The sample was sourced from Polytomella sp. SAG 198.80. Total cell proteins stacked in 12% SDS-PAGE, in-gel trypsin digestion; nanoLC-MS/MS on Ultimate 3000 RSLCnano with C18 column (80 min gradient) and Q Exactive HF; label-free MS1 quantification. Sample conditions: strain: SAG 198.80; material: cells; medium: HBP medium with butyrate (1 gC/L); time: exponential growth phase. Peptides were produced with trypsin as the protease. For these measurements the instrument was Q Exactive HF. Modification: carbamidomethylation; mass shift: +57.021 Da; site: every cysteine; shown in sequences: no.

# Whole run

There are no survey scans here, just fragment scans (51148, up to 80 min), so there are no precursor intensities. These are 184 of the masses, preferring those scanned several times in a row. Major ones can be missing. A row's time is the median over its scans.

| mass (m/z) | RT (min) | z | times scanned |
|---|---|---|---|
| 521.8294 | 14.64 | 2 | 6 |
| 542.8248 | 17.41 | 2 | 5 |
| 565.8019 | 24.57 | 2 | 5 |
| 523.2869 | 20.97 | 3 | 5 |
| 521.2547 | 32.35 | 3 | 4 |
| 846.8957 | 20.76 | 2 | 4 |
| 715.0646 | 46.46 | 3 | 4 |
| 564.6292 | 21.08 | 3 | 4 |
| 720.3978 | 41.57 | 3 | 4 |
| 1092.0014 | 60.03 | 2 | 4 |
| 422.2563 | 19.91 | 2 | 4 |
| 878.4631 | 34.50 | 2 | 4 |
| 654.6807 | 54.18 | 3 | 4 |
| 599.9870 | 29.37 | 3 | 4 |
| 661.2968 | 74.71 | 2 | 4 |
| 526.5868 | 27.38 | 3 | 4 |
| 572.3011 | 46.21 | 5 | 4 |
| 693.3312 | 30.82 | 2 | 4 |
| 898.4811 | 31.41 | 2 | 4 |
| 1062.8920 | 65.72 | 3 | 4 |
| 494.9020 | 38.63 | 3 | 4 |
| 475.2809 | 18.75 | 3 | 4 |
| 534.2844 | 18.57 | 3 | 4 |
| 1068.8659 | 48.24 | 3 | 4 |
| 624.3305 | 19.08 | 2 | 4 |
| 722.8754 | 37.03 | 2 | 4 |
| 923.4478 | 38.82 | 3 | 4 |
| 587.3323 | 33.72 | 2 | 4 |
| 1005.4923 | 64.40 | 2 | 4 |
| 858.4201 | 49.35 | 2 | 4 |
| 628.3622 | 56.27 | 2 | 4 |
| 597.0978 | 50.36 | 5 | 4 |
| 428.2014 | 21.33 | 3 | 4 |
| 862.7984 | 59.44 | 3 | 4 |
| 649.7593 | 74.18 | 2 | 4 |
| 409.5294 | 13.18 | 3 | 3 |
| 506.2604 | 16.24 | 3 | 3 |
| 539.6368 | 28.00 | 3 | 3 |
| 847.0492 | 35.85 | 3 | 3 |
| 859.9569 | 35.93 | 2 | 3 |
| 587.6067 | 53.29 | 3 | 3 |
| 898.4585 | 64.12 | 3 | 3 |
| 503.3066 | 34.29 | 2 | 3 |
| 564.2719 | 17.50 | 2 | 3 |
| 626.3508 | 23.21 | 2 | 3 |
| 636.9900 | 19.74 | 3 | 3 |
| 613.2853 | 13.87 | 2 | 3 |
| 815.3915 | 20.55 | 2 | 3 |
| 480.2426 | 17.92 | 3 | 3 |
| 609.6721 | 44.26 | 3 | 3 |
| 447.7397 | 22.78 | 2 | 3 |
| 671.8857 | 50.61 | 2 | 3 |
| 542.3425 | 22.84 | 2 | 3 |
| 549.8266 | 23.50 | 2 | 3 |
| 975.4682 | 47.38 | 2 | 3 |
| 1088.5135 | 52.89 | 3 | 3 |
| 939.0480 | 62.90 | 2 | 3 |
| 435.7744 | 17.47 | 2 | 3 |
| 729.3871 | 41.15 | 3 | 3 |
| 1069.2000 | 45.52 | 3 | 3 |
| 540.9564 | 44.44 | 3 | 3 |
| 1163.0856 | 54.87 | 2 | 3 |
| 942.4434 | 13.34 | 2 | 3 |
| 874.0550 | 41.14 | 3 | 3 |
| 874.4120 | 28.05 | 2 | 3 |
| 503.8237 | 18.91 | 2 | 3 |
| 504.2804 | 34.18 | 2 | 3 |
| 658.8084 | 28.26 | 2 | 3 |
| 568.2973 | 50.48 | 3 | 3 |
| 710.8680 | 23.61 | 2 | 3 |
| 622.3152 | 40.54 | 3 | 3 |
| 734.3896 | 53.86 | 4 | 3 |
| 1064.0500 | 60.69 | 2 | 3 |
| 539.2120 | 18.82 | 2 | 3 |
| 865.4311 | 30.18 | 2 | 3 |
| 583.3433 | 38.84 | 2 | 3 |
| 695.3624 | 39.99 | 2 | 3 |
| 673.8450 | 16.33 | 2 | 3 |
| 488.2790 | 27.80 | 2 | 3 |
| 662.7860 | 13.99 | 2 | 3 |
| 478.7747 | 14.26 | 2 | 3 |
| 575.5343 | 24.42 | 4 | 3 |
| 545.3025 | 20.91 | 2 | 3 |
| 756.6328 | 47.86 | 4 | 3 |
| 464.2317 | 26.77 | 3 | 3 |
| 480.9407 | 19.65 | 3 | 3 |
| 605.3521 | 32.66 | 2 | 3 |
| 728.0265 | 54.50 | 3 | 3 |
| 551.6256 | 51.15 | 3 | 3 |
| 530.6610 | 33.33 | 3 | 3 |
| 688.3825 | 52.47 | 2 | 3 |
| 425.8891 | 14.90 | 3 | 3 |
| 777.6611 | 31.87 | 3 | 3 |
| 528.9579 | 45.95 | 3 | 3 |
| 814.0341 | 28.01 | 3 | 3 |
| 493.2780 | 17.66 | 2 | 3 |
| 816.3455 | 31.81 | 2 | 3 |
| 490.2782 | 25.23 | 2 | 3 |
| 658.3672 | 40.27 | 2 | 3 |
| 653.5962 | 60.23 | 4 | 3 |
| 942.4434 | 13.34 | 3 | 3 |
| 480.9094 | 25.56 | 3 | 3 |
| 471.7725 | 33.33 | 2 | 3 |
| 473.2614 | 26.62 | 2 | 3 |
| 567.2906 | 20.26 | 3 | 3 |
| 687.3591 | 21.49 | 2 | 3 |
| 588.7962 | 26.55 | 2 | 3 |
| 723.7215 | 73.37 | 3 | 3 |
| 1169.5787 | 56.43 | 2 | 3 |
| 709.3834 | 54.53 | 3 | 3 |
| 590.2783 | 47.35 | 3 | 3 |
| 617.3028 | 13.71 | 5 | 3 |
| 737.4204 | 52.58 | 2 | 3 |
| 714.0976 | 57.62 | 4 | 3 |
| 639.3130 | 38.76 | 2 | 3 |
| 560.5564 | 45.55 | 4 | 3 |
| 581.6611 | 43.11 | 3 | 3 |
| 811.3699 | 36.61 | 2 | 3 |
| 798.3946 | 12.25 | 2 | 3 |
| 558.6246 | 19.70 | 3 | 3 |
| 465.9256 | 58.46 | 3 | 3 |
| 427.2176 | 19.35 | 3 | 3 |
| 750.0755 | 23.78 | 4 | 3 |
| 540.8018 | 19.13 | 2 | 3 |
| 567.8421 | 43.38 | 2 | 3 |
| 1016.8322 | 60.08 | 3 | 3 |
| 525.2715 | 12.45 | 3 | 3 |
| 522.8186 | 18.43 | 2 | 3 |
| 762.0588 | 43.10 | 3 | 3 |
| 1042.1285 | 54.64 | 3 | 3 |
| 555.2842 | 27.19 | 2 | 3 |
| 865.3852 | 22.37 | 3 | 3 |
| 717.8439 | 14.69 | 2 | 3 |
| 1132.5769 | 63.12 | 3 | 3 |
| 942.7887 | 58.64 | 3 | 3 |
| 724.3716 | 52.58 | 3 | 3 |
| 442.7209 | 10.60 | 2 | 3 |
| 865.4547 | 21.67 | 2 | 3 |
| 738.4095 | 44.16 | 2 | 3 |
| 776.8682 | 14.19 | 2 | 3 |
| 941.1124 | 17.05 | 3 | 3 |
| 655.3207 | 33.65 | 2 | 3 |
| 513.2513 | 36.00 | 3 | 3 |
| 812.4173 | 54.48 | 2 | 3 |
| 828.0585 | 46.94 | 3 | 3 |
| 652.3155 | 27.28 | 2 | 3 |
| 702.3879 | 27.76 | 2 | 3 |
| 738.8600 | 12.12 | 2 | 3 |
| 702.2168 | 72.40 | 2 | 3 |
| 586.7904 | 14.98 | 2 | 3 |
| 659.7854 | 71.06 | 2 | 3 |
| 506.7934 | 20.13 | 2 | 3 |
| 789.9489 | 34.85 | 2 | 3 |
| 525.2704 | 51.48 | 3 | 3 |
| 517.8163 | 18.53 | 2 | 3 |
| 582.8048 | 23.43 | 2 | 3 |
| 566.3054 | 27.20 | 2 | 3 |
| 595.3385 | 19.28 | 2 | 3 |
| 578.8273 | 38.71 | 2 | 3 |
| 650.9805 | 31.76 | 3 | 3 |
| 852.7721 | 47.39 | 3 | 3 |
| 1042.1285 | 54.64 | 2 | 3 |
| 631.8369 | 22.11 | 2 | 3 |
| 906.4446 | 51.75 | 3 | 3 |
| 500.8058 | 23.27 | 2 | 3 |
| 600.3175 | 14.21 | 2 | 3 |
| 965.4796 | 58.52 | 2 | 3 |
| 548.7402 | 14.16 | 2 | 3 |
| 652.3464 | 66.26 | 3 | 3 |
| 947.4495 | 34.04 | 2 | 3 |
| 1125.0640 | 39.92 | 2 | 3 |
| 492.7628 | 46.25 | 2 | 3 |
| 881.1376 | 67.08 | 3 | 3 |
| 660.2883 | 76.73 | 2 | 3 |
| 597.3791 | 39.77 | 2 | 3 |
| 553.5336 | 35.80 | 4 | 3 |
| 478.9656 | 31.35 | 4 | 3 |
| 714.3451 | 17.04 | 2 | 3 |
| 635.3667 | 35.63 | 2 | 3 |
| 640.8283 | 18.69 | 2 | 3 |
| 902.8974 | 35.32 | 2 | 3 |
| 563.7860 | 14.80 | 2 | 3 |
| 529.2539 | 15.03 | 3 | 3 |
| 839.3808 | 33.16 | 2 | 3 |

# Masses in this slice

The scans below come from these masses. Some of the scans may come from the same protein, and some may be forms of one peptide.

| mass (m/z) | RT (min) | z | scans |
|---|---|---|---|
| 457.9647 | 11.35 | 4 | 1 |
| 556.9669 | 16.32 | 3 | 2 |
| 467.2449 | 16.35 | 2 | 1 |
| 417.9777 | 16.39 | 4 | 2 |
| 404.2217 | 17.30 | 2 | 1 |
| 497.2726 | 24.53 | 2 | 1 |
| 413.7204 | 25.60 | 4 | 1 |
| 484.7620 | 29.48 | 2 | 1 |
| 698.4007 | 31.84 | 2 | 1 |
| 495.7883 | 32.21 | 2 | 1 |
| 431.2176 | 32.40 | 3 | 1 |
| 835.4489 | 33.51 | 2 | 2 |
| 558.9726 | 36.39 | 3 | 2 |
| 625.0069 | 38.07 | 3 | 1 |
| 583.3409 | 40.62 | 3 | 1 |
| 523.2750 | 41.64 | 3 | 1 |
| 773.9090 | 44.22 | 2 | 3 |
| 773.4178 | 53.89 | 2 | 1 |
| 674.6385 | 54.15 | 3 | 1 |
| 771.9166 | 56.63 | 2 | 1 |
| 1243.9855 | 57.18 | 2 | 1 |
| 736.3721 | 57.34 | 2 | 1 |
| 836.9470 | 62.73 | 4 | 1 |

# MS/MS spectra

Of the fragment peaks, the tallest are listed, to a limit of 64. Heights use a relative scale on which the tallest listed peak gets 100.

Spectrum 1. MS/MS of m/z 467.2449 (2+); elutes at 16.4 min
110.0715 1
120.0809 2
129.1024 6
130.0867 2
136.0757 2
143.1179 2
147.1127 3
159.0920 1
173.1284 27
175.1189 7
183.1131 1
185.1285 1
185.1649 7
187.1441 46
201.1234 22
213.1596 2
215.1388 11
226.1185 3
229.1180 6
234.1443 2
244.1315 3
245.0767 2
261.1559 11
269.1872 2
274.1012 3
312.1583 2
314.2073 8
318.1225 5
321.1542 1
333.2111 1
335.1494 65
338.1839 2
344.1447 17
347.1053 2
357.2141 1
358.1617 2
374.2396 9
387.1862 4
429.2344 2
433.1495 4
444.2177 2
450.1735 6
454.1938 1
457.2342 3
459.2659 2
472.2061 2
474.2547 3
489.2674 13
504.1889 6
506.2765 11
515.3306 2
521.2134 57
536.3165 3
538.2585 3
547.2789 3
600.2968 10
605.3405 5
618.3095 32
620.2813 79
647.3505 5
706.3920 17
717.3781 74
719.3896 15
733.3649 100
Ranking:
1. SLLVADCR - high, 99%
Protein: Small ribosomal subunit protein uS9c (PPAR00522_LOCUS15566, A0A6U0XC29, Polytomella parva)
Fragment matches:
173.1284	a2
175.1189	y1
183.1131	b2-H2O
185.1649	internal LV-CO
201.1234	b2
213.1596	internal LV
314.2073	b3
318.1225	y2-NH3
335.1494	y2
433.1495	y3-NH3
450.1735	y3
504.1889	y4-NH3
521.2134	y4
620.2813	y5
733.3649	y6

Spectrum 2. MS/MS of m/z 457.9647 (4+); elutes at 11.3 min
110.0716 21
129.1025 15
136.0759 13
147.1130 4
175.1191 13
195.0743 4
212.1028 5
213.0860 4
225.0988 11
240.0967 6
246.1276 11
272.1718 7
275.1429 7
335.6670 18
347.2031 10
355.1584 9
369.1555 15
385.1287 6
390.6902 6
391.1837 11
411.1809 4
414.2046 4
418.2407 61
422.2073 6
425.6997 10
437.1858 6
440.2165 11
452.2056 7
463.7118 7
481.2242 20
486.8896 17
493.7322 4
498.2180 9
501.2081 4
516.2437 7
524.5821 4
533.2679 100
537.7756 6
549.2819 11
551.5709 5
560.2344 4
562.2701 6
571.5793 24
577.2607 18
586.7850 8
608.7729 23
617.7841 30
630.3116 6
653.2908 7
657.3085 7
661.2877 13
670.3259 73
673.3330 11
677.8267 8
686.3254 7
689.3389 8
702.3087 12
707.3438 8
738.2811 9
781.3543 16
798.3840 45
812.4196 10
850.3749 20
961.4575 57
Ranking:
1. QELSHCLYQHDAATR - high, 99%
Protein: Pre-mRNA-processing factor 19 (PPAR00522_LOCUS7383, A0A7S0YHM9, Polytomella parva)
Fragment matches:
110.0716	Imm-H
136.0759	Imm-Y
175.1191	y1
225.0988	internal SH
240.0967	b2-H2O
335.6670	y6++
347.2031	y3
369.1555	b6-H2O++
385.1287	internal SHC
390.6902	y7-H2O++
391.1837	y7-NH3++
411.1809	internal HCL
418.2407	y4
425.6997	b7-H2O++
437.1858	internal CLY
440.2165	b4-H2O
481.2242	y8++
486.8896	y12+++
524.5821	y13+++
533.2679	y5
537.7756	y9++
608.7729	y10-H2O++
617.7841	y10++
670.3259	y6
738.2811	b6-NH3
781.3543	y7-NH3
798.3840	y7
961.4575	y8

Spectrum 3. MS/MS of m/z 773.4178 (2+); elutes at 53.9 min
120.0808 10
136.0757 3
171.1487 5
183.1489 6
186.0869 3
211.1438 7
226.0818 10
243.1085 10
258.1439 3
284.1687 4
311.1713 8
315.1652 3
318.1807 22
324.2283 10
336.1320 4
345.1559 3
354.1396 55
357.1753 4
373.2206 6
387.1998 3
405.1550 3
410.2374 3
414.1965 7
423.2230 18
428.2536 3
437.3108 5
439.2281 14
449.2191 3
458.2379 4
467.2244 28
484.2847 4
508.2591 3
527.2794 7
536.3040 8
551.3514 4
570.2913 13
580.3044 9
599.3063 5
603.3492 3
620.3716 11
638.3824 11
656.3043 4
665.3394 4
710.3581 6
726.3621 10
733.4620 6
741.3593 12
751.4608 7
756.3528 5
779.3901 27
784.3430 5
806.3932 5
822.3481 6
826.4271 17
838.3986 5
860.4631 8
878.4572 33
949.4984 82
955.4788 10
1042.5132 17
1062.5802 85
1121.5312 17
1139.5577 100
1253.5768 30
Ranking:
1. ANGQILAVNEIFEK - high, 99%
Protein: 60S ribosomal protein L18a (PPAR00522_LOCUS14045, A0A7S0YJ75, Polytomella parva)
Fragment matches:
120.0808	Imm-F
186.0869	b2
226.0818	b3-NH3
243.1085	b3
258.1439	y2-H2O
354.1396	b4-NH3
357.1753	internal NEI
414.1965	internal AVNE
423.2230	y3
467.2244	b5-NH3
536.3040	y4
580.3044	b6-NH3
779.3901	y6
878.4572	y7
949.4984	y8
1062.5802	y9

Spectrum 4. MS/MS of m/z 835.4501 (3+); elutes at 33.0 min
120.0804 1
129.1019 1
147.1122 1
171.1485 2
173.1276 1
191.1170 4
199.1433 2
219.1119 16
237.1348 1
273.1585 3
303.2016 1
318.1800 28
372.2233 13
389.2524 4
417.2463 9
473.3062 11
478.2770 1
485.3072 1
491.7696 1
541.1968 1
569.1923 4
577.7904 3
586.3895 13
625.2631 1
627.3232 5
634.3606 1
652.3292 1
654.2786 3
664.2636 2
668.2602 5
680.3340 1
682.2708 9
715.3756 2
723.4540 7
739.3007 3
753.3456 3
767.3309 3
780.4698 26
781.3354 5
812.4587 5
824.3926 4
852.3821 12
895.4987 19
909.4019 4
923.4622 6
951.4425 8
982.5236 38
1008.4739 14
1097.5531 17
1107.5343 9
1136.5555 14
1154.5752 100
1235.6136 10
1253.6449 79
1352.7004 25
Ranking: none found

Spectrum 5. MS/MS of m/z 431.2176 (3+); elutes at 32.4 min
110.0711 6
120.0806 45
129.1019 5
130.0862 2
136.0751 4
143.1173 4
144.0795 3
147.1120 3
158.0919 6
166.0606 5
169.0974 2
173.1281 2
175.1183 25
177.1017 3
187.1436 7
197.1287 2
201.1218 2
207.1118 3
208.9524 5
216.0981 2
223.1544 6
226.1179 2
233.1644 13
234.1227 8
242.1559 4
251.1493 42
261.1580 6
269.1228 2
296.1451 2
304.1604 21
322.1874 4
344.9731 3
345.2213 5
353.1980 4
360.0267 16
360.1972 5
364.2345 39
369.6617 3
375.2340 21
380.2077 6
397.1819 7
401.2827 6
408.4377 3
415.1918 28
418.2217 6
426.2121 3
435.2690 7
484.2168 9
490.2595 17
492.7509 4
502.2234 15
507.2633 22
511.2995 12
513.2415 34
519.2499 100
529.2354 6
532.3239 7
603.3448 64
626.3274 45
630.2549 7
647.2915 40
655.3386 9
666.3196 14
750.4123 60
Ranking:
1. IHLFDFSQER - high, 99%
Protein: Pre-mRNA-processing factor 19 (PPAR00522_LOCUS7383, A0A7S0YHM9, Polytomella parva)
Fragment matches:
110.0711	Imm-H
120.0806	Imm-F
158.0919	y1-NH3
175.1183	y1
216.0981	internal SQ
223.1544	a2
233.1644	internal LF-CO
251.1493	b2
261.1580	internal LF
304.1604	y2
364.2345	b3
415.1918	y3-NH3
502.2234	y4-NH3
511.2995	b4
513.2415	internal HLFD
519.2499	y4
626.3274	b5
666.3196	y5

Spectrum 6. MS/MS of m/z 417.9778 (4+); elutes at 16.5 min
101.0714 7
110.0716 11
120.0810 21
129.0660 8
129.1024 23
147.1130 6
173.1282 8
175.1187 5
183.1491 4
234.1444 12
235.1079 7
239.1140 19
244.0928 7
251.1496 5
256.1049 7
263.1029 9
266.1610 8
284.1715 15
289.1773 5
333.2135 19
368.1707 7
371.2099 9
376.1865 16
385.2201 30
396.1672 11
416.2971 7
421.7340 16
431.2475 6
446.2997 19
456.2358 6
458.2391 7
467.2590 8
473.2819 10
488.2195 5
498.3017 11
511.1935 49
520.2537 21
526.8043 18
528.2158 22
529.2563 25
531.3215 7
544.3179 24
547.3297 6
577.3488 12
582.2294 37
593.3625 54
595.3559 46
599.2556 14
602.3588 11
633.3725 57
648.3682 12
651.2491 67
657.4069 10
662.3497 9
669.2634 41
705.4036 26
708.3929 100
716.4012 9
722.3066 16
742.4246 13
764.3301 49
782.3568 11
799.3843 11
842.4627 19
Ranking:
1. QFHDASIKFPITHK - high, 99%
Protein: 60S ribosomal protein L18a (PPAR00522_LOCUS14045, A0A7S0YJ75, Polytomella parva)
Fragment matches:
101.0714	a1
110.0716	Imm-H
120.0810	Imm-F
129.1024	y1-H2O
147.1130	y1
256.1049	b4-NH3++
266.1610	y2-H2O
284.1715	y2
289.1773	y5-H2O++
385.2201	y3
396.1672	b3-NH3
498.3017	y4
511.1935	b4-NH3
528.2158	b4
529.2563	b9-NH3++
577.3488	y5-H2O
582.2294	b5-NH3
595.3559	y5
599.2556	b5
669.2634	b6-NH3
742.4246	y6
782.3568	b7-NH3
799.3843	b7

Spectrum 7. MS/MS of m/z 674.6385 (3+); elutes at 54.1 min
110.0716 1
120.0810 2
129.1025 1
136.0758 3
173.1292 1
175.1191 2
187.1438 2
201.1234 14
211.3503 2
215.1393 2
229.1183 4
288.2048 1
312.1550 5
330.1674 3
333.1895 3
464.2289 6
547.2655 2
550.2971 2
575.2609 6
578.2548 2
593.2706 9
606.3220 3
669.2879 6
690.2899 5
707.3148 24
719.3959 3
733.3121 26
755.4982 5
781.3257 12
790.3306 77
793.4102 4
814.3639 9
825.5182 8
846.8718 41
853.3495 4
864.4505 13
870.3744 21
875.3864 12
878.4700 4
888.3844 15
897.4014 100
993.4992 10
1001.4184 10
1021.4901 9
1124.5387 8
Ranking: no confident match

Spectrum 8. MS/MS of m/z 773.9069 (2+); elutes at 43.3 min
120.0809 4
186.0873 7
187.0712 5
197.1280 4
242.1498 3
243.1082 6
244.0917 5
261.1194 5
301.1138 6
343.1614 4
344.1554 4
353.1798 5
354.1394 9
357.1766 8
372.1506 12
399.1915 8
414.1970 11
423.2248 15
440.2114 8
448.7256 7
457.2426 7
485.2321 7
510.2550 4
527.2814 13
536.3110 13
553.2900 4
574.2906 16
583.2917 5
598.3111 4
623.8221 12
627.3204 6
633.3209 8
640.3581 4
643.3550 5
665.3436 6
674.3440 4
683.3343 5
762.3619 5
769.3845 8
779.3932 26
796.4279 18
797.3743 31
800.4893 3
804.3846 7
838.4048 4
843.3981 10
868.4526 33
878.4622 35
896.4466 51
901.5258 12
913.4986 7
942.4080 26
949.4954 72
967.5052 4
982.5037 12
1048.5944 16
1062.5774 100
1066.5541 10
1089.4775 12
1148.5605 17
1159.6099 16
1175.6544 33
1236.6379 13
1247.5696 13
Compared with scan 3, the neutral mass is about 0.98 Da heavier. Recurring here: that scan's y3, y4, y6, y7, y8 and y9. Shifted by that mass: scan 3's b2 to 187.0712, b3 to 244.0917.
Ranking:
1. AN(+0.98)GQILAVNEIFEK - high, 98%
Protein: 60S ribosomal protein L18a (PPAR00522_LOCUS14045, A0A7S0YJ75, Polytomella parva)
Fragment matches:
120.0809	Imm-F
186.0873	internal GQ
187.0712	b2
242.1498	internal QI
244.0917	b3
301.1138	internal N(+0.98)GQ
343.1614	internal VNE
344.1554	a4
354.1394	b4-H2O
357.1766	internal NEI
372.1506	b4
414.1970	internal N(+0.98)GQI
423.2248	y3
485.2321	b5
536.3110	y4
598.3111	b6
643.3550	y11-H2O++
665.3436	y5
762.3619	y6-NH3
779.3932	y6
878.4622	y7
949.4954	y8
1062.5774	y9
1175.6544	y10

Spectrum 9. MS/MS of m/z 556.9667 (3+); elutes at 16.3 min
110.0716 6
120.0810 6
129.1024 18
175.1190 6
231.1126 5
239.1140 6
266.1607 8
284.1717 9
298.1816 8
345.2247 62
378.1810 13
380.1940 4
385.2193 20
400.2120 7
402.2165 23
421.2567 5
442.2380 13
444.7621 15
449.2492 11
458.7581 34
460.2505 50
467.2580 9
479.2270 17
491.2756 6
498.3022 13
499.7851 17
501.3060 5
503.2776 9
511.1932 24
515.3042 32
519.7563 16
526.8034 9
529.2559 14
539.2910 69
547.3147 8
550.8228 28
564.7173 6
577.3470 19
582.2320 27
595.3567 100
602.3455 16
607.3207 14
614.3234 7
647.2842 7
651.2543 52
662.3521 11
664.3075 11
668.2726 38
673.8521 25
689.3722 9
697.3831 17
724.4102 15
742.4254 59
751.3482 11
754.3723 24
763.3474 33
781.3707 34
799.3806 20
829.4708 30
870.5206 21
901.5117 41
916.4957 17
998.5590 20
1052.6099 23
The same neutral mass as scan 6, at another charge and at about the same time. The peaks in common include that scan's b7, y2, y3, y4, y5 and y6.
Ranking:
1. QFHDASIKFPITHK - high, 99%
Protein: 60S ribosomal protein L18a (PPAR00522_LOCUS14045, A0A7S0YJ75, Polytomella parva)
Fragment matches:
110.0716	Imm-H
120.0810	Imm-F
129.1024	y1-H2O
266.1607	y2-H2O
284.1717	y2
298.1816	y5++
385.2193	y3
449.2492	internal PITH
498.3022	y4
511.1932	b4-NH3
529.2559	b9-NH3++
577.3470	y5-H2O
582.2320	b5-NH3
595.3567	y5
668.2726	b6-H2O
697.3831	y12++
724.4102	y6-H2O
742.4254	y6
781.3707	b7-H2O
799.3806	b7
870.5206	y7

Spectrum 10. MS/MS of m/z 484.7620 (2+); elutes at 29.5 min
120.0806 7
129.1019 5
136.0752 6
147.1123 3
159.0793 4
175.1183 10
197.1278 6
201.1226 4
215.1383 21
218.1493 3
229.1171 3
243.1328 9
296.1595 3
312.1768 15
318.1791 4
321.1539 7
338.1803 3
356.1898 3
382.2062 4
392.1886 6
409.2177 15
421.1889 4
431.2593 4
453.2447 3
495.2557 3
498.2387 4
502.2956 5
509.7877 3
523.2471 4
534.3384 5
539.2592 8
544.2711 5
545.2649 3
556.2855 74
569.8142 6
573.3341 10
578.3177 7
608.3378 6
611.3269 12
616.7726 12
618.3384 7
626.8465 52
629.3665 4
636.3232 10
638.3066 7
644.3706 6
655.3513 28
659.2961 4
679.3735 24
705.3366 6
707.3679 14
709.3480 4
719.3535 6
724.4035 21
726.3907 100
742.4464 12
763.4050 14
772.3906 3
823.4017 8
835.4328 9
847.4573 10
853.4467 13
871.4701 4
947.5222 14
Ranking:
1. EIAVFAYR - high, 99%
Protein: Adenylosuccinate lyase (PPAR00522_LOCUS1278, A0A7S0Y9W8, Polytomella parva)
Fragment matches:
120.0806	Imm-F
136.0752	Imm-Y
175.1183	y1
215.1383	a2
243.1328	b2
296.1595	b3-H2O
318.1791	internal AVF
321.1539	y2-NH3
338.1803	y2
392.1886	y3-NH3
409.2177	y3
539.2592	y4-NH3
556.2855	y4
655.3513	y5
726.3907	y6

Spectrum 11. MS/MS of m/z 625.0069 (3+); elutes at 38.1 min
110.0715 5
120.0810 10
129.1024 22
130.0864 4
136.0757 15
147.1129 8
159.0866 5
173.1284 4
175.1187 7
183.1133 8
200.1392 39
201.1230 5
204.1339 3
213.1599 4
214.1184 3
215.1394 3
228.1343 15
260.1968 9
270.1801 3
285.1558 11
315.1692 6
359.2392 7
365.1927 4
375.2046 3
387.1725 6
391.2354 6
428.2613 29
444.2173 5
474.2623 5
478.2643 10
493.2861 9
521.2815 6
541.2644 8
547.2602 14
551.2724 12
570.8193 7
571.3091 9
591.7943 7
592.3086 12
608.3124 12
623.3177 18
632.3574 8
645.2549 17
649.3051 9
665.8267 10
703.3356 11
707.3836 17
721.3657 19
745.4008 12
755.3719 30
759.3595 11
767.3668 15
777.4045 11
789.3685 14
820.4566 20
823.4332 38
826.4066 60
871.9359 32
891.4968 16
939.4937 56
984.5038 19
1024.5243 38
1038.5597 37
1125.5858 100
Ranking:
1. NLGVGLGHSVLAYNSMLK - high, 99%
Protein: Adenylosuccinate lyase (PPAR00522_LOCUS1278, A0A7S0Y9W8, Polytomella parva)
Fragment matches:
110.0715	Imm-H
129.1024	y1-H2O
130.0864	y1-NH3
136.0757	Imm-Y
147.1129	y1
200.1392	a2
213.1599	internal VL
214.1184	internal GVG
228.1343	b2
260.1968	y2
270.1801	internal LGV
285.1558	b3
365.1927	internal GLGH
391.2354	y3
478.2643	y4
592.3086	y5
623.3177	y11-NH3++
632.3574	b13-H2O++
745.4008	y14++
755.3719	y6
823.4332	y16++
826.4066	y7
939.4937	y8
1038.5597	y9
1125.5858	y10

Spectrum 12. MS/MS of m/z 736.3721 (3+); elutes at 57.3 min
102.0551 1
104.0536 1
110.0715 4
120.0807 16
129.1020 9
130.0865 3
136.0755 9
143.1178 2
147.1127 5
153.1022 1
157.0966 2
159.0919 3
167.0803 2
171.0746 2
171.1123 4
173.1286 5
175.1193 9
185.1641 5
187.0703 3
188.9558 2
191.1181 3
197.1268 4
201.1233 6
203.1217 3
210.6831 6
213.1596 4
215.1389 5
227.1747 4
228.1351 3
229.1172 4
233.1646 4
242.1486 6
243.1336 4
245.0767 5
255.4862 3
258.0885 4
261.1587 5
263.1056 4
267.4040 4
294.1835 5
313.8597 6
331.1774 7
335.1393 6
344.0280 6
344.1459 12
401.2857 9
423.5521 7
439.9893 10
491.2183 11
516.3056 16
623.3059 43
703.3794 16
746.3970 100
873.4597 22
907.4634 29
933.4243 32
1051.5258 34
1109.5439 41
Ranking:
1. FVDEVIIGSPCEITEDLIR as its M+2 isotope - medium, 75%
2. none of these - very low, 25%
Protein: ethanolamine-phosphate cytidylyltransferase (PPAR00522_LOCUS14629, A0A7S0V5E8, Polytomella parva), if the peptide is right
Fragment matches:
102.0551	Imm-E
120.0807	Imm-F
143.1178	internal IG-CO
171.1123	internal IG
175.1193	y1
185.1641	internal VI-CO
197.1268	internal IT-H2O
201.1233	internal EV-CO
213.1596	internal VI
215.1389	internal IT
227.1747	internal II
229.1172	internal EV
243.1336	internal EI
245.0767	internal DE
258.0885	internal PC
344.1459	internal VDE
401.2857	y3
491.2183	b4
516.3056	y4
623.3059	y10++
703.3794	b6
746.3970	y6
873.4597	b8

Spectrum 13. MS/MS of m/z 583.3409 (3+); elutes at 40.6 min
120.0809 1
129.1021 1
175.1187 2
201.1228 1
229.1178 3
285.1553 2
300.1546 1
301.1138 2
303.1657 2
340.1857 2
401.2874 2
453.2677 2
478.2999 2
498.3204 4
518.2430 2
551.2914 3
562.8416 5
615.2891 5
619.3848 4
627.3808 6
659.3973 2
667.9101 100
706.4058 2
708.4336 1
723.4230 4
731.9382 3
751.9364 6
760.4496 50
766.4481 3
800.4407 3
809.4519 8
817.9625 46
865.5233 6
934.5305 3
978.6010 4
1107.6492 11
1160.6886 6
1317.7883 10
Ranking:
1. LN(+0.98)GQPLELVRPELLR - high, 99%
Protein: Small ribosomal subunit protein uS9c (PPAR00522_LOCUS15566, A0A6U0XC29, Polytomella parva)
Fragment matches:
175.1187	y1
201.1228	a2
229.1178	b2
301.1138	internal N(+0.98)GQ
340.1857	internal PLE
401.2874	y3
453.2677	internal PLEL
498.3204	y8++
562.8416	y9++
619.3848	y10++
627.3808	y5
659.3973	y11-NH3++
667.9101	y11++
708.4336	internal PLELVR
723.4230	y12-NH3++
731.9382	y12++
751.9364	y13-NH3++
760.4496	y13++
766.4481	y6-NH3
809.4519	y14-NH3++
817.9625	y14++
865.5233	y7-NH3
978.6010	y8-NH3
1107.6492	y9-NH3
1317.7883	y11-NH3

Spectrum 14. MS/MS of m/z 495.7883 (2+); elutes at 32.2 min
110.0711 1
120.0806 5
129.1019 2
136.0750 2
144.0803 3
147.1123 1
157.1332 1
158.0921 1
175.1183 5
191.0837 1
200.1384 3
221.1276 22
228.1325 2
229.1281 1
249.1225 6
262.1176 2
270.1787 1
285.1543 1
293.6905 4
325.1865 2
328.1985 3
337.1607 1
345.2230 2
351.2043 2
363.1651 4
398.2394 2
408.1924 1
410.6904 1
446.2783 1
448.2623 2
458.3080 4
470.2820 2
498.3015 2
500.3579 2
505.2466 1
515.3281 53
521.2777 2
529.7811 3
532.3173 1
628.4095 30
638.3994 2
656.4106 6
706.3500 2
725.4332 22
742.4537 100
Ranking:
1. TFNIGLVAR - high, 99%
Protein: ethanolamine-phosphate cytidylyltransferase (PPAR00522_LOCUS14629, A0A7S0V5E8, Polytomella parva)
Fragment matches:
120.0806	Imm-F
158.0921	y1-NH3
175.1183	y1
200.1384	internal NI-CO
221.1276	a2
228.1325	internal NI
229.1281	y2-NH3
249.1225	b2
262.1176	internal FN
270.1787	internal GLV
285.1543	internal NIG
328.1985	y3-NH3
345.2230	y3
363.1651	b3
398.2394	internal NIGL
458.3080	y4
498.3015	y5-NH3
515.3281	y5
628.4095	y6
725.4332	y7-NH3
742.4537	y7

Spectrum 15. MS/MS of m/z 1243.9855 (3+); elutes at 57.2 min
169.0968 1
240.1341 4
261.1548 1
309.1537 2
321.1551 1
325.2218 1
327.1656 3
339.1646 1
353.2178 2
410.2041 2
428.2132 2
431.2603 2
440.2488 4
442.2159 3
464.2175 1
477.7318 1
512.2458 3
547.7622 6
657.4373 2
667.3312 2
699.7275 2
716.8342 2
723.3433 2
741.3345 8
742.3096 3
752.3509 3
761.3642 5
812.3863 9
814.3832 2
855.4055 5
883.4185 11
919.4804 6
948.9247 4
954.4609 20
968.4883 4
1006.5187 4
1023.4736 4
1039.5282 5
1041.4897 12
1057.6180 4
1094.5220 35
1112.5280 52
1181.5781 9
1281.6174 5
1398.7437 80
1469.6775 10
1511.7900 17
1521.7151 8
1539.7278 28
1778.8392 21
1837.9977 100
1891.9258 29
Ranking:
1. HASSVTSAAAASAPASTAPAAIPTQLPEDTIADLLAVNK as its M+1 isotope - fairly high, 90%
Protein: Pre-mRNA-processing factor 19 (PPAR00522_LOCUS7383, A0A7S0YHM9, Polytomella parva)
Fragment matches:
169.0968	internal AP
240.1341	internal APA
261.1548	y2
309.1537	internal PTQ-H2O
327.1656	internal PTQ
353.2178	internal PAAI
428.2132	internal PASTA
431.2603	y4
440.2488	internal IPTQ
442.2159	b10++
464.2175	b5-H2O
477.7318	b11++
512.2458	b12-H2O++
547.7622	b13-H2O++
723.3433	b8-H2O
761.3642	b18-H2O++
812.3863	b9
883.4185	b10
954.4609	b11
1023.4736	b12-H2O
1041.4897	b12
1057.6180	y10
1094.5220	b13-H2O
1112.5280	b13
1398.7437	y13
1521.7151	b18-H2O
1539.7278	b18
1778.8392	b21
1837.9977	y17
1891.9258	b22

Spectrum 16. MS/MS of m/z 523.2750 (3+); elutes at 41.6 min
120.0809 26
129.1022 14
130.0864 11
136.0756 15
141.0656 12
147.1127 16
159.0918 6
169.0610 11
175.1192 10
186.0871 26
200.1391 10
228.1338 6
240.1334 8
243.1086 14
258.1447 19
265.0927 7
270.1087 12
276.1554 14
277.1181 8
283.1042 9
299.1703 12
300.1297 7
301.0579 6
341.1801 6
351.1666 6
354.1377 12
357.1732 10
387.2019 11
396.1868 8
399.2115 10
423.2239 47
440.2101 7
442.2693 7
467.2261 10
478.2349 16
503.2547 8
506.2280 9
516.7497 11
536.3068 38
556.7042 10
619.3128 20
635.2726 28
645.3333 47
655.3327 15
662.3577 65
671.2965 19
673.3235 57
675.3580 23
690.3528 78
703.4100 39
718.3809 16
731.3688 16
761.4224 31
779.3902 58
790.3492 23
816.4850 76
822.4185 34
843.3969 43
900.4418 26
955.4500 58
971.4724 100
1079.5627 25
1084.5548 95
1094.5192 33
Compared with scan 3, this peptide measures about 21.98 Da heavier. Shared peaks include scan 3's b2, b3, y3 and y4. Shifted by that mass: that scan's y7 to 900.4418, y8 to 971.4724, y9 to 1084.5548.
Ranking:
1. ANGQILAVNEIFEK + a sodium ion in place of a proton (+21.982 Da) (site open) - fairly high, 90%
Protein: 60S ribosomal protein L18a (PPAR00522_LOCUS14045, A0A7S0YJ75, Polytomella parva)
Fragment matches:
120.0809	Imm-F
129.1022	y1-H2O
130.0864	y1-NH3
147.1127	y1
169.0610	b2-NH3
186.0871	b2
243.1086	b3
258.1447	y2-H2O
276.1554	y2
299.1703	internal GQI
300.1297	internal NGQ
354.1377	b4-NH3
423.2239	y3
467.2261	b5-NH3
536.3068	y4
900.4418	y7
971.4724	y8
1084.5548	y9

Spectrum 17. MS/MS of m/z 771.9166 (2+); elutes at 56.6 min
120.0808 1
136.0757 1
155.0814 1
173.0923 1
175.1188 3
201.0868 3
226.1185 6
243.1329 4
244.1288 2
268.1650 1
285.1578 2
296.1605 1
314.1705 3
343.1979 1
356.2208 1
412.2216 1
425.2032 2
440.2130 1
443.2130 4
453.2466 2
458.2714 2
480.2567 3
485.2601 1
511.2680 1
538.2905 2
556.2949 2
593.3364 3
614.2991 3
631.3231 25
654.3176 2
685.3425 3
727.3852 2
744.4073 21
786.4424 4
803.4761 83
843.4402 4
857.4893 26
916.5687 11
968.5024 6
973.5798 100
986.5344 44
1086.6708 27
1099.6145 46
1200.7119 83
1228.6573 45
Ranking:
1. EAIELEILPLMDR as its M+1 isotope - high, 99%
Protein: Adenylosuccinate lyase (PPAR00522_LOCUS1278, A0A7S0Y9W8, Polytomella parva)
Fragment matches:
173.0923	a2
175.1188	y1
201.0868	b2
243.1329	internal IE
296.1605	b3-H2O
314.1705	b3
425.2032	b4-H2O
443.2130	b4
485.2601	y8-NH3++
538.2905	b5-H2O
556.2949	b5
614.2991	y5-NH3
631.3231	y5
685.3425	b6
727.3852	y6-NH3
744.4073	y6
857.4893	y7
986.5344	y8
1099.6145	y9
1228.6573	y10

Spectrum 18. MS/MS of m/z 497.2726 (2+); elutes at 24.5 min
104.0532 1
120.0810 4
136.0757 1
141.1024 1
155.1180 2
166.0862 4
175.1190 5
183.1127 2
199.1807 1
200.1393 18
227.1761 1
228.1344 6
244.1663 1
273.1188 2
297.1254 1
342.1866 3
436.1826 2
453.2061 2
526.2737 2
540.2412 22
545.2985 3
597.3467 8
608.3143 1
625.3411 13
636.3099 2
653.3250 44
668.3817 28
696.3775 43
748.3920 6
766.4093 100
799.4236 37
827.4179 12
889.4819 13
Ranking:
1. NILLSYDR - high, 99%
Protein: Small ribosomal subunit protein uS9c (PPAR00522_LOCUS15566, A0A6U0XC29, Polytomella parva)
Fragment matches:
136.0757	Imm-Y
175.1190	y1
199.1807	internal IL-CO
200.1393	a2
227.1761	internal IL
228.1344	b2
273.1188	y2-NH3
436.1826	y3-NH3
453.2061	y3
540.2412	y4
653.3250	y5
748.3920	y6-H2O
766.4093	y6
Apparently also in the isolation window: ANRPSVAMF, charge 2, m/z 496.75; its peaks: y1 166.0862, y2 297.1254, b3 342.1866, b5 526.2737, b6 625.3411, b7 696.3775, b8 827.4179

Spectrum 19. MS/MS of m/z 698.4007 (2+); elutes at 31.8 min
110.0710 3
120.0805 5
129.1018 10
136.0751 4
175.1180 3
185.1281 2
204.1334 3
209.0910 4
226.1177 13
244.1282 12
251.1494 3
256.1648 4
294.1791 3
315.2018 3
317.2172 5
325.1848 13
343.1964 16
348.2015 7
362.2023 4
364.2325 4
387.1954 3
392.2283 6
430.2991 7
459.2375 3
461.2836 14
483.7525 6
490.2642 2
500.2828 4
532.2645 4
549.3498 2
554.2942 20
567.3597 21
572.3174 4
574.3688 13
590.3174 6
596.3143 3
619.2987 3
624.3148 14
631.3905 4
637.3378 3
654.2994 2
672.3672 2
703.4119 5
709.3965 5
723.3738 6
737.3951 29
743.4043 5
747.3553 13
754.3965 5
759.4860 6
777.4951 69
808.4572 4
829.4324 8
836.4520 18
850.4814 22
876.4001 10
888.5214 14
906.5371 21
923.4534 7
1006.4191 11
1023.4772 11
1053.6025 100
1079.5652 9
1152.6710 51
Ranking:
1. DKVFEPIHLLGK - high, 99%
Protein: Small ribosomal subunit protein uS9c (PPAR00522_LOCUS15566, A0A6U0XC29, Polytomella parva)
Fragment matches:
110.0710	Imm-H
120.0805	Imm-F
129.1018	y1-H2O
204.1334	y2
226.1177	b2-H2O
244.1282	b2
251.1494	internal IH
315.2018	a3
317.2172	y3
325.1848	b3-H2O
343.1964	b3
348.2015	internal PIH
364.2325	internal IHL
430.2991	y4
461.2836	internal PIHL
483.7525	b8++
490.2642	b4
567.3597	y5
574.3688	internal PIHLL
631.3905	internal PIHLLG
777.4951	y7
888.5214	y8-H2O
906.5371	y8
1053.6025	y9
1152.6710	y10

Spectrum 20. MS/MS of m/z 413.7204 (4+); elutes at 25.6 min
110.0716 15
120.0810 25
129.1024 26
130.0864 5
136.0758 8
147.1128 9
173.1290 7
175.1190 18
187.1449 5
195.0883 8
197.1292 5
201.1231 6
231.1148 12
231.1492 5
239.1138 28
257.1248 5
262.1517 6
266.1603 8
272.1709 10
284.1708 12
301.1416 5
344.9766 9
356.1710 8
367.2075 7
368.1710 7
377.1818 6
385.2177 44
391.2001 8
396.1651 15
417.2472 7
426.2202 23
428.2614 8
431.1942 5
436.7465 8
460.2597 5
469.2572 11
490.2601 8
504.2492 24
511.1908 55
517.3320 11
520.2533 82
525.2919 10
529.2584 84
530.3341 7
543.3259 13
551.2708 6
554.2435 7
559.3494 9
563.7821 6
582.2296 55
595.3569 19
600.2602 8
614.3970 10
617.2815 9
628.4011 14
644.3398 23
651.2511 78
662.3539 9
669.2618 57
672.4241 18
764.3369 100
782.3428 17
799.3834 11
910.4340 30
Compared with scan 9, this peptide measures about 17.03 Da lighter. Recurring here: that scan's y2, y3 and y5. Moved by the same mass: scan 9's b7 to 782.3428.
Ranking:
1. (-17.03)-QFHDASIKFPITHK - high, 99%
Protein: 60S ribosomal protein L18a (PPAR00522_LOCUS14045, A0A7S0YJ75, Polytomella parva)
Fragment matches:
110.0716	Imm-H
120.0810	Imm-F
129.1024	y1-H2O
130.0864	y1-NH3
147.1128	y1
173.1290	internal SI-CO
201.1231	internal SI
231.1148	a2
239.1138	internal TH
266.1603	y2-H2O
284.1708	y2
367.2075	y3-H2O
368.1710	a3
385.2177	y3
396.1651	b3
511.1908	b4
520.2533	b9-H2O++
529.2584	b9++
582.2296	b5
595.3569	y5
651.2511	b6-H2O
669.2618	b6
764.3369	b7-H2O
782.3428	b7
910.4340	b8

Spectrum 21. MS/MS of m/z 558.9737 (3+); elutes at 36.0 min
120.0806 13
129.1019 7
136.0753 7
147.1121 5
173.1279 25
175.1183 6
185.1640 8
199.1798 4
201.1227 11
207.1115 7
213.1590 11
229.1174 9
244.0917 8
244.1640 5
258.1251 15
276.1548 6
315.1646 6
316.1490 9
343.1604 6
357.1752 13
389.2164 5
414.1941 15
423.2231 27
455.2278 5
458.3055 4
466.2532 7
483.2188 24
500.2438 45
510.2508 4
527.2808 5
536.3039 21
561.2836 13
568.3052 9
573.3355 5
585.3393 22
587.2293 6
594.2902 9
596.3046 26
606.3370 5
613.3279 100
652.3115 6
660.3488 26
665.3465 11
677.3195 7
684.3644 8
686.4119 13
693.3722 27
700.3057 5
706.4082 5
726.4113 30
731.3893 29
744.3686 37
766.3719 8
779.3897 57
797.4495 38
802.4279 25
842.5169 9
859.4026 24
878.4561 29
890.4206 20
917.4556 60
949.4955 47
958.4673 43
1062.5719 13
Compared with scan 8, the neutral mass is about 128.10 Da heavier. The peaks in common include scan 8's y3, y4, y5, y6, y7, y8 and y9. Shifted by that mass: that scan's b2 to 315.1646 (b3 here), b4 to 500.2438 (b5 here), b5 to 613.3279 (b6 here), b6 to 726.4113 (b7 here).
Ranking:
1. KAN(+0.98)GQILAVNEIFEK - fairly high, 85%
2. none of these - very low, 15%
Protein: 60S ribosomal protein L18a (PPAR00522_LOCUS14045, A0A7S0YJ75, Polytomella parva)
Fragment matches:
120.0806	Imm-F
129.1019	y1-H2O
147.1121	y1
244.0917	internal NE
276.1548	y2
315.1646	b3
343.1604	internal VNE
357.1752	internal NEI
414.1941	internal N(+0.98)GQI
423.2231	y3
483.2188	b5-NH3
500.2438	b5
536.3039	y4
596.3046	b6-NH3
613.3279	b6
665.3465	y5
726.4113	b7
779.3897	y6
797.4495	b8
878.4561	y7
949.4955	y8
1062.5719	y9

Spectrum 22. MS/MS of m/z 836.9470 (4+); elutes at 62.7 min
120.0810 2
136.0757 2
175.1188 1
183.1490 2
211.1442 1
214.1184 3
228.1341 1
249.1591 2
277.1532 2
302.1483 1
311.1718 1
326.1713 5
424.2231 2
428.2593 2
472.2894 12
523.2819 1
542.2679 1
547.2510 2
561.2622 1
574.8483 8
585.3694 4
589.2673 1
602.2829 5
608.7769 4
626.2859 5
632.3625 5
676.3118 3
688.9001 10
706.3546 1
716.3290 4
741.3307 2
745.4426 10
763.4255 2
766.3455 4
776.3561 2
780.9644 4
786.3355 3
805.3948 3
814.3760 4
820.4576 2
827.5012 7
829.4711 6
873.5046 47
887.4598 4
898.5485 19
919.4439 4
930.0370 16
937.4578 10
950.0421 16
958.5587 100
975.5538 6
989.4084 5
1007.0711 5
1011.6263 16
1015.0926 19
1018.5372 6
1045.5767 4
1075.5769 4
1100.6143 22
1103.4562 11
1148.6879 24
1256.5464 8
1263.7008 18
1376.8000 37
Ranking:
1. VNPIDFENSEGNLGLANAILDHLANKLPISR - high, 99%
Protein: Adenylosuccinate lyase (PPAR00522_LOCUS1278, A0A7S0Y9W8, Polytomella parva)
Fragment matches:
120.0810	Imm-F
175.1188	y1
183.1490	internal PI-CO
211.1442	internal PI
214.1184	b2
228.1341	y4-NH3++
311.1718	b3
326.1713	internal PID
472.2894	y4
574.8483	y10++
585.3694	y5
602.2829	internal PIDFE
632.3625	y11++
688.9001	y12++
716.3290	internal PIDFEN
745.4426	y13++
780.9644	y14++
827.5012	y7
829.4711	y15-NH3++
873.5046	y16++
898.5485	y8
930.0370	y17++
950.0421	y18-NH3++
958.5587	y18++
1011.6263	y9
1015.0926	y19++
1100.6143	y21++
1148.6879	y10
1263.7008	y11
1376.8000	y12

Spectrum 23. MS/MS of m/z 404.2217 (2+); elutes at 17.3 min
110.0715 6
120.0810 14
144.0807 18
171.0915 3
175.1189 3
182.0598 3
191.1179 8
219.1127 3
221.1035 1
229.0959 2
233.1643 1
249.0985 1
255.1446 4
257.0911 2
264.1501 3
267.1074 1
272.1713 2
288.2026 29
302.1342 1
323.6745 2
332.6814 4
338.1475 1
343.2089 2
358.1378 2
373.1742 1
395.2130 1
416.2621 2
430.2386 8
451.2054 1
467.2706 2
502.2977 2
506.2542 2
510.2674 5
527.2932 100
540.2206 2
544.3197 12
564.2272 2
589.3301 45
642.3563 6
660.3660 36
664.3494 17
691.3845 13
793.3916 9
Ranking:
1. FASVDIR - high, 98%
Protein: Small ribosomal subunit protein uS9c (PPAR00522_LOCUS15566, A0A6U0XC29, Polytomella parva)
Fragment matches:
120.0810	Imm-F
175.1189	y1
191.1179	a2
219.1127	b2
288.2026	y2
302.1342	internal SVD
373.1742	internal ASVD
395.2130	p-H2O++
502.2977	y4
589.3301	y5
642.3563	y6-H2O
660.3660	y6

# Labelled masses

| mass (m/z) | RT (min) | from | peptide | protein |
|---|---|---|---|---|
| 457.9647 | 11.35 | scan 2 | QELSHCLYQHDAATR | Pre-mRNA-processing factor 19 (A0A7S0YHM9) |
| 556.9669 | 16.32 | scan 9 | QFHDASIKFPITHK | 60S ribosomal protein L18a (A0A7S0YJ75) |
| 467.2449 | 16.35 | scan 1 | SLLVADCR | Small ribosomal subunit protein uS9c (A0A6U0XC29) |
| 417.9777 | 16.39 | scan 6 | QFHDASIKFPITHK | 60S ribosomal protein L18a (A0A7S0YJ75) |
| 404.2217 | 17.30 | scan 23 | FASVDIR | Small ribosomal subunit protein uS9c (A0A6U0XC29) |
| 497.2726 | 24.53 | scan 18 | NILLSYDR | Small ribosomal subunit protein uS9c (A0A6U0XC29) |
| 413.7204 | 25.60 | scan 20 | (-17.03)-QFHDASIKFPITHK | 60S ribosomal protein L18a (A0A7S0YJ75) |
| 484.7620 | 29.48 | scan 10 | EIAVFAYR | Adenylosuccinate lyase (A0A7S0Y9W8) |
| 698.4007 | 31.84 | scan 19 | DKVFEPIHLLGK | Small ribosomal subunit protein uS9c (A0A6U0XC29) |
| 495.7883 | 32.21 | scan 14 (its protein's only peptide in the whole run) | TFNIGLVAR | ethanolamine-phosphate cytidylyltransferase (A0A7S0V5E8) (rests on one peptide) |
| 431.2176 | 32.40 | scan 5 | IHLFDFSQER | Pre-mRNA-processing factor 19 (A0A7S0YHM9) |
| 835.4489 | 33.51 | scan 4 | unlabelled | - |
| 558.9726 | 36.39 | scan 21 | KAN(+0.98)GQILAVNEIFEK | 60S ribosomal protein L18a (A0A7S0YJ75) |
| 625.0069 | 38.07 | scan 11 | NLGVGLGHSVLAYNSMLK | Adenylosuccinate lyase (A0A7S0Y9W8) |
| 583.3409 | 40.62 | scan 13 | LN(+0.98)GQPLELVRPELLR | Small ribosomal subunit protein uS9c (A0A6U0XC29) |
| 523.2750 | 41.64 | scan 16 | ANGQILAVNEIFEK plus a sodium ion in place of a proton (+21.982 Da), site not determined | 60S ribosomal protein L18a (A0A7S0YJ75) |
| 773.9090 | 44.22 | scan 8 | AN(+0.98)GQILAVNEIFEK | 60S ribosomal protein L18a (A0A7S0YJ75) |
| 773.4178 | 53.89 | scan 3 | ANGQILAVNEIFEK | 60S ribosomal protein L18a (A0A7S0YJ75) |
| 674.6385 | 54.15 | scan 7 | unlabelled | - |
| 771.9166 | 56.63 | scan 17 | EAIELEILPLMDR as its M+1 isotope | Adenylosuccinate lyase (A0A7S0Y9W8) |
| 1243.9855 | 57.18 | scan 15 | HASSVTSAAAASAPASTAPAAIPTQLPEDTIADLLAVNK as its M+1 isotope | Pre-mRNA-processing factor 19 (A0A7S0YHM9) |
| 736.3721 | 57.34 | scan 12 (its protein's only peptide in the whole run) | FVDEVIIGSPCEITEDLIR as its M+2 isotope (uncertain) | ethanolamine-phosphate cytidylyltransferase (A0A7S0V5E8), if the peptide is right (rests on one peptide) |
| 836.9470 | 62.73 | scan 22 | VNPIDFENSEGNLGLANAILDHLANKLPISR | Adenylosuccinate lyase (A0A7S0Y9W8) |

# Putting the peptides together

- Scans 1, 13, 18, 19 and 23: 5 peptides of Small ribosomal subunit protein uS9c (PPAR00522_LOCUS15566, A0A6U0XC29, Polytomella parva). These scans cover residues 35-61, 64-70 and 111-126 of its 147 residues.
- Scans 2, 5 and 15: 3 peptides of Pre-mRNA-processing factor 19 (PPAR00522_LOCUS7383, A0A7S0YHM9, Polytomella parva). These scans cover residues 99-113, 135-173 and 235-244 of its 524 residues.
- Scans 3, 6, 8, 9, 16, 20 and 21: 3 peptides of 60S ribosomal protein L18a (PPAR00522_LOCUS14045, A0A7S0YJ75, Polytomella parva). These scans cover residues 58-72 and 146-159 of its 182 residues.
- Scans 10, 11, 17 and 22: 4 peptides of Adenylosuccinate lyase (PPAR00522_LOCUS1278, A0A7S0Y9W8, Polytomella parva). These scans cover residues 194-206, 240-247, 359-389 and 402-419 of its 517 residues.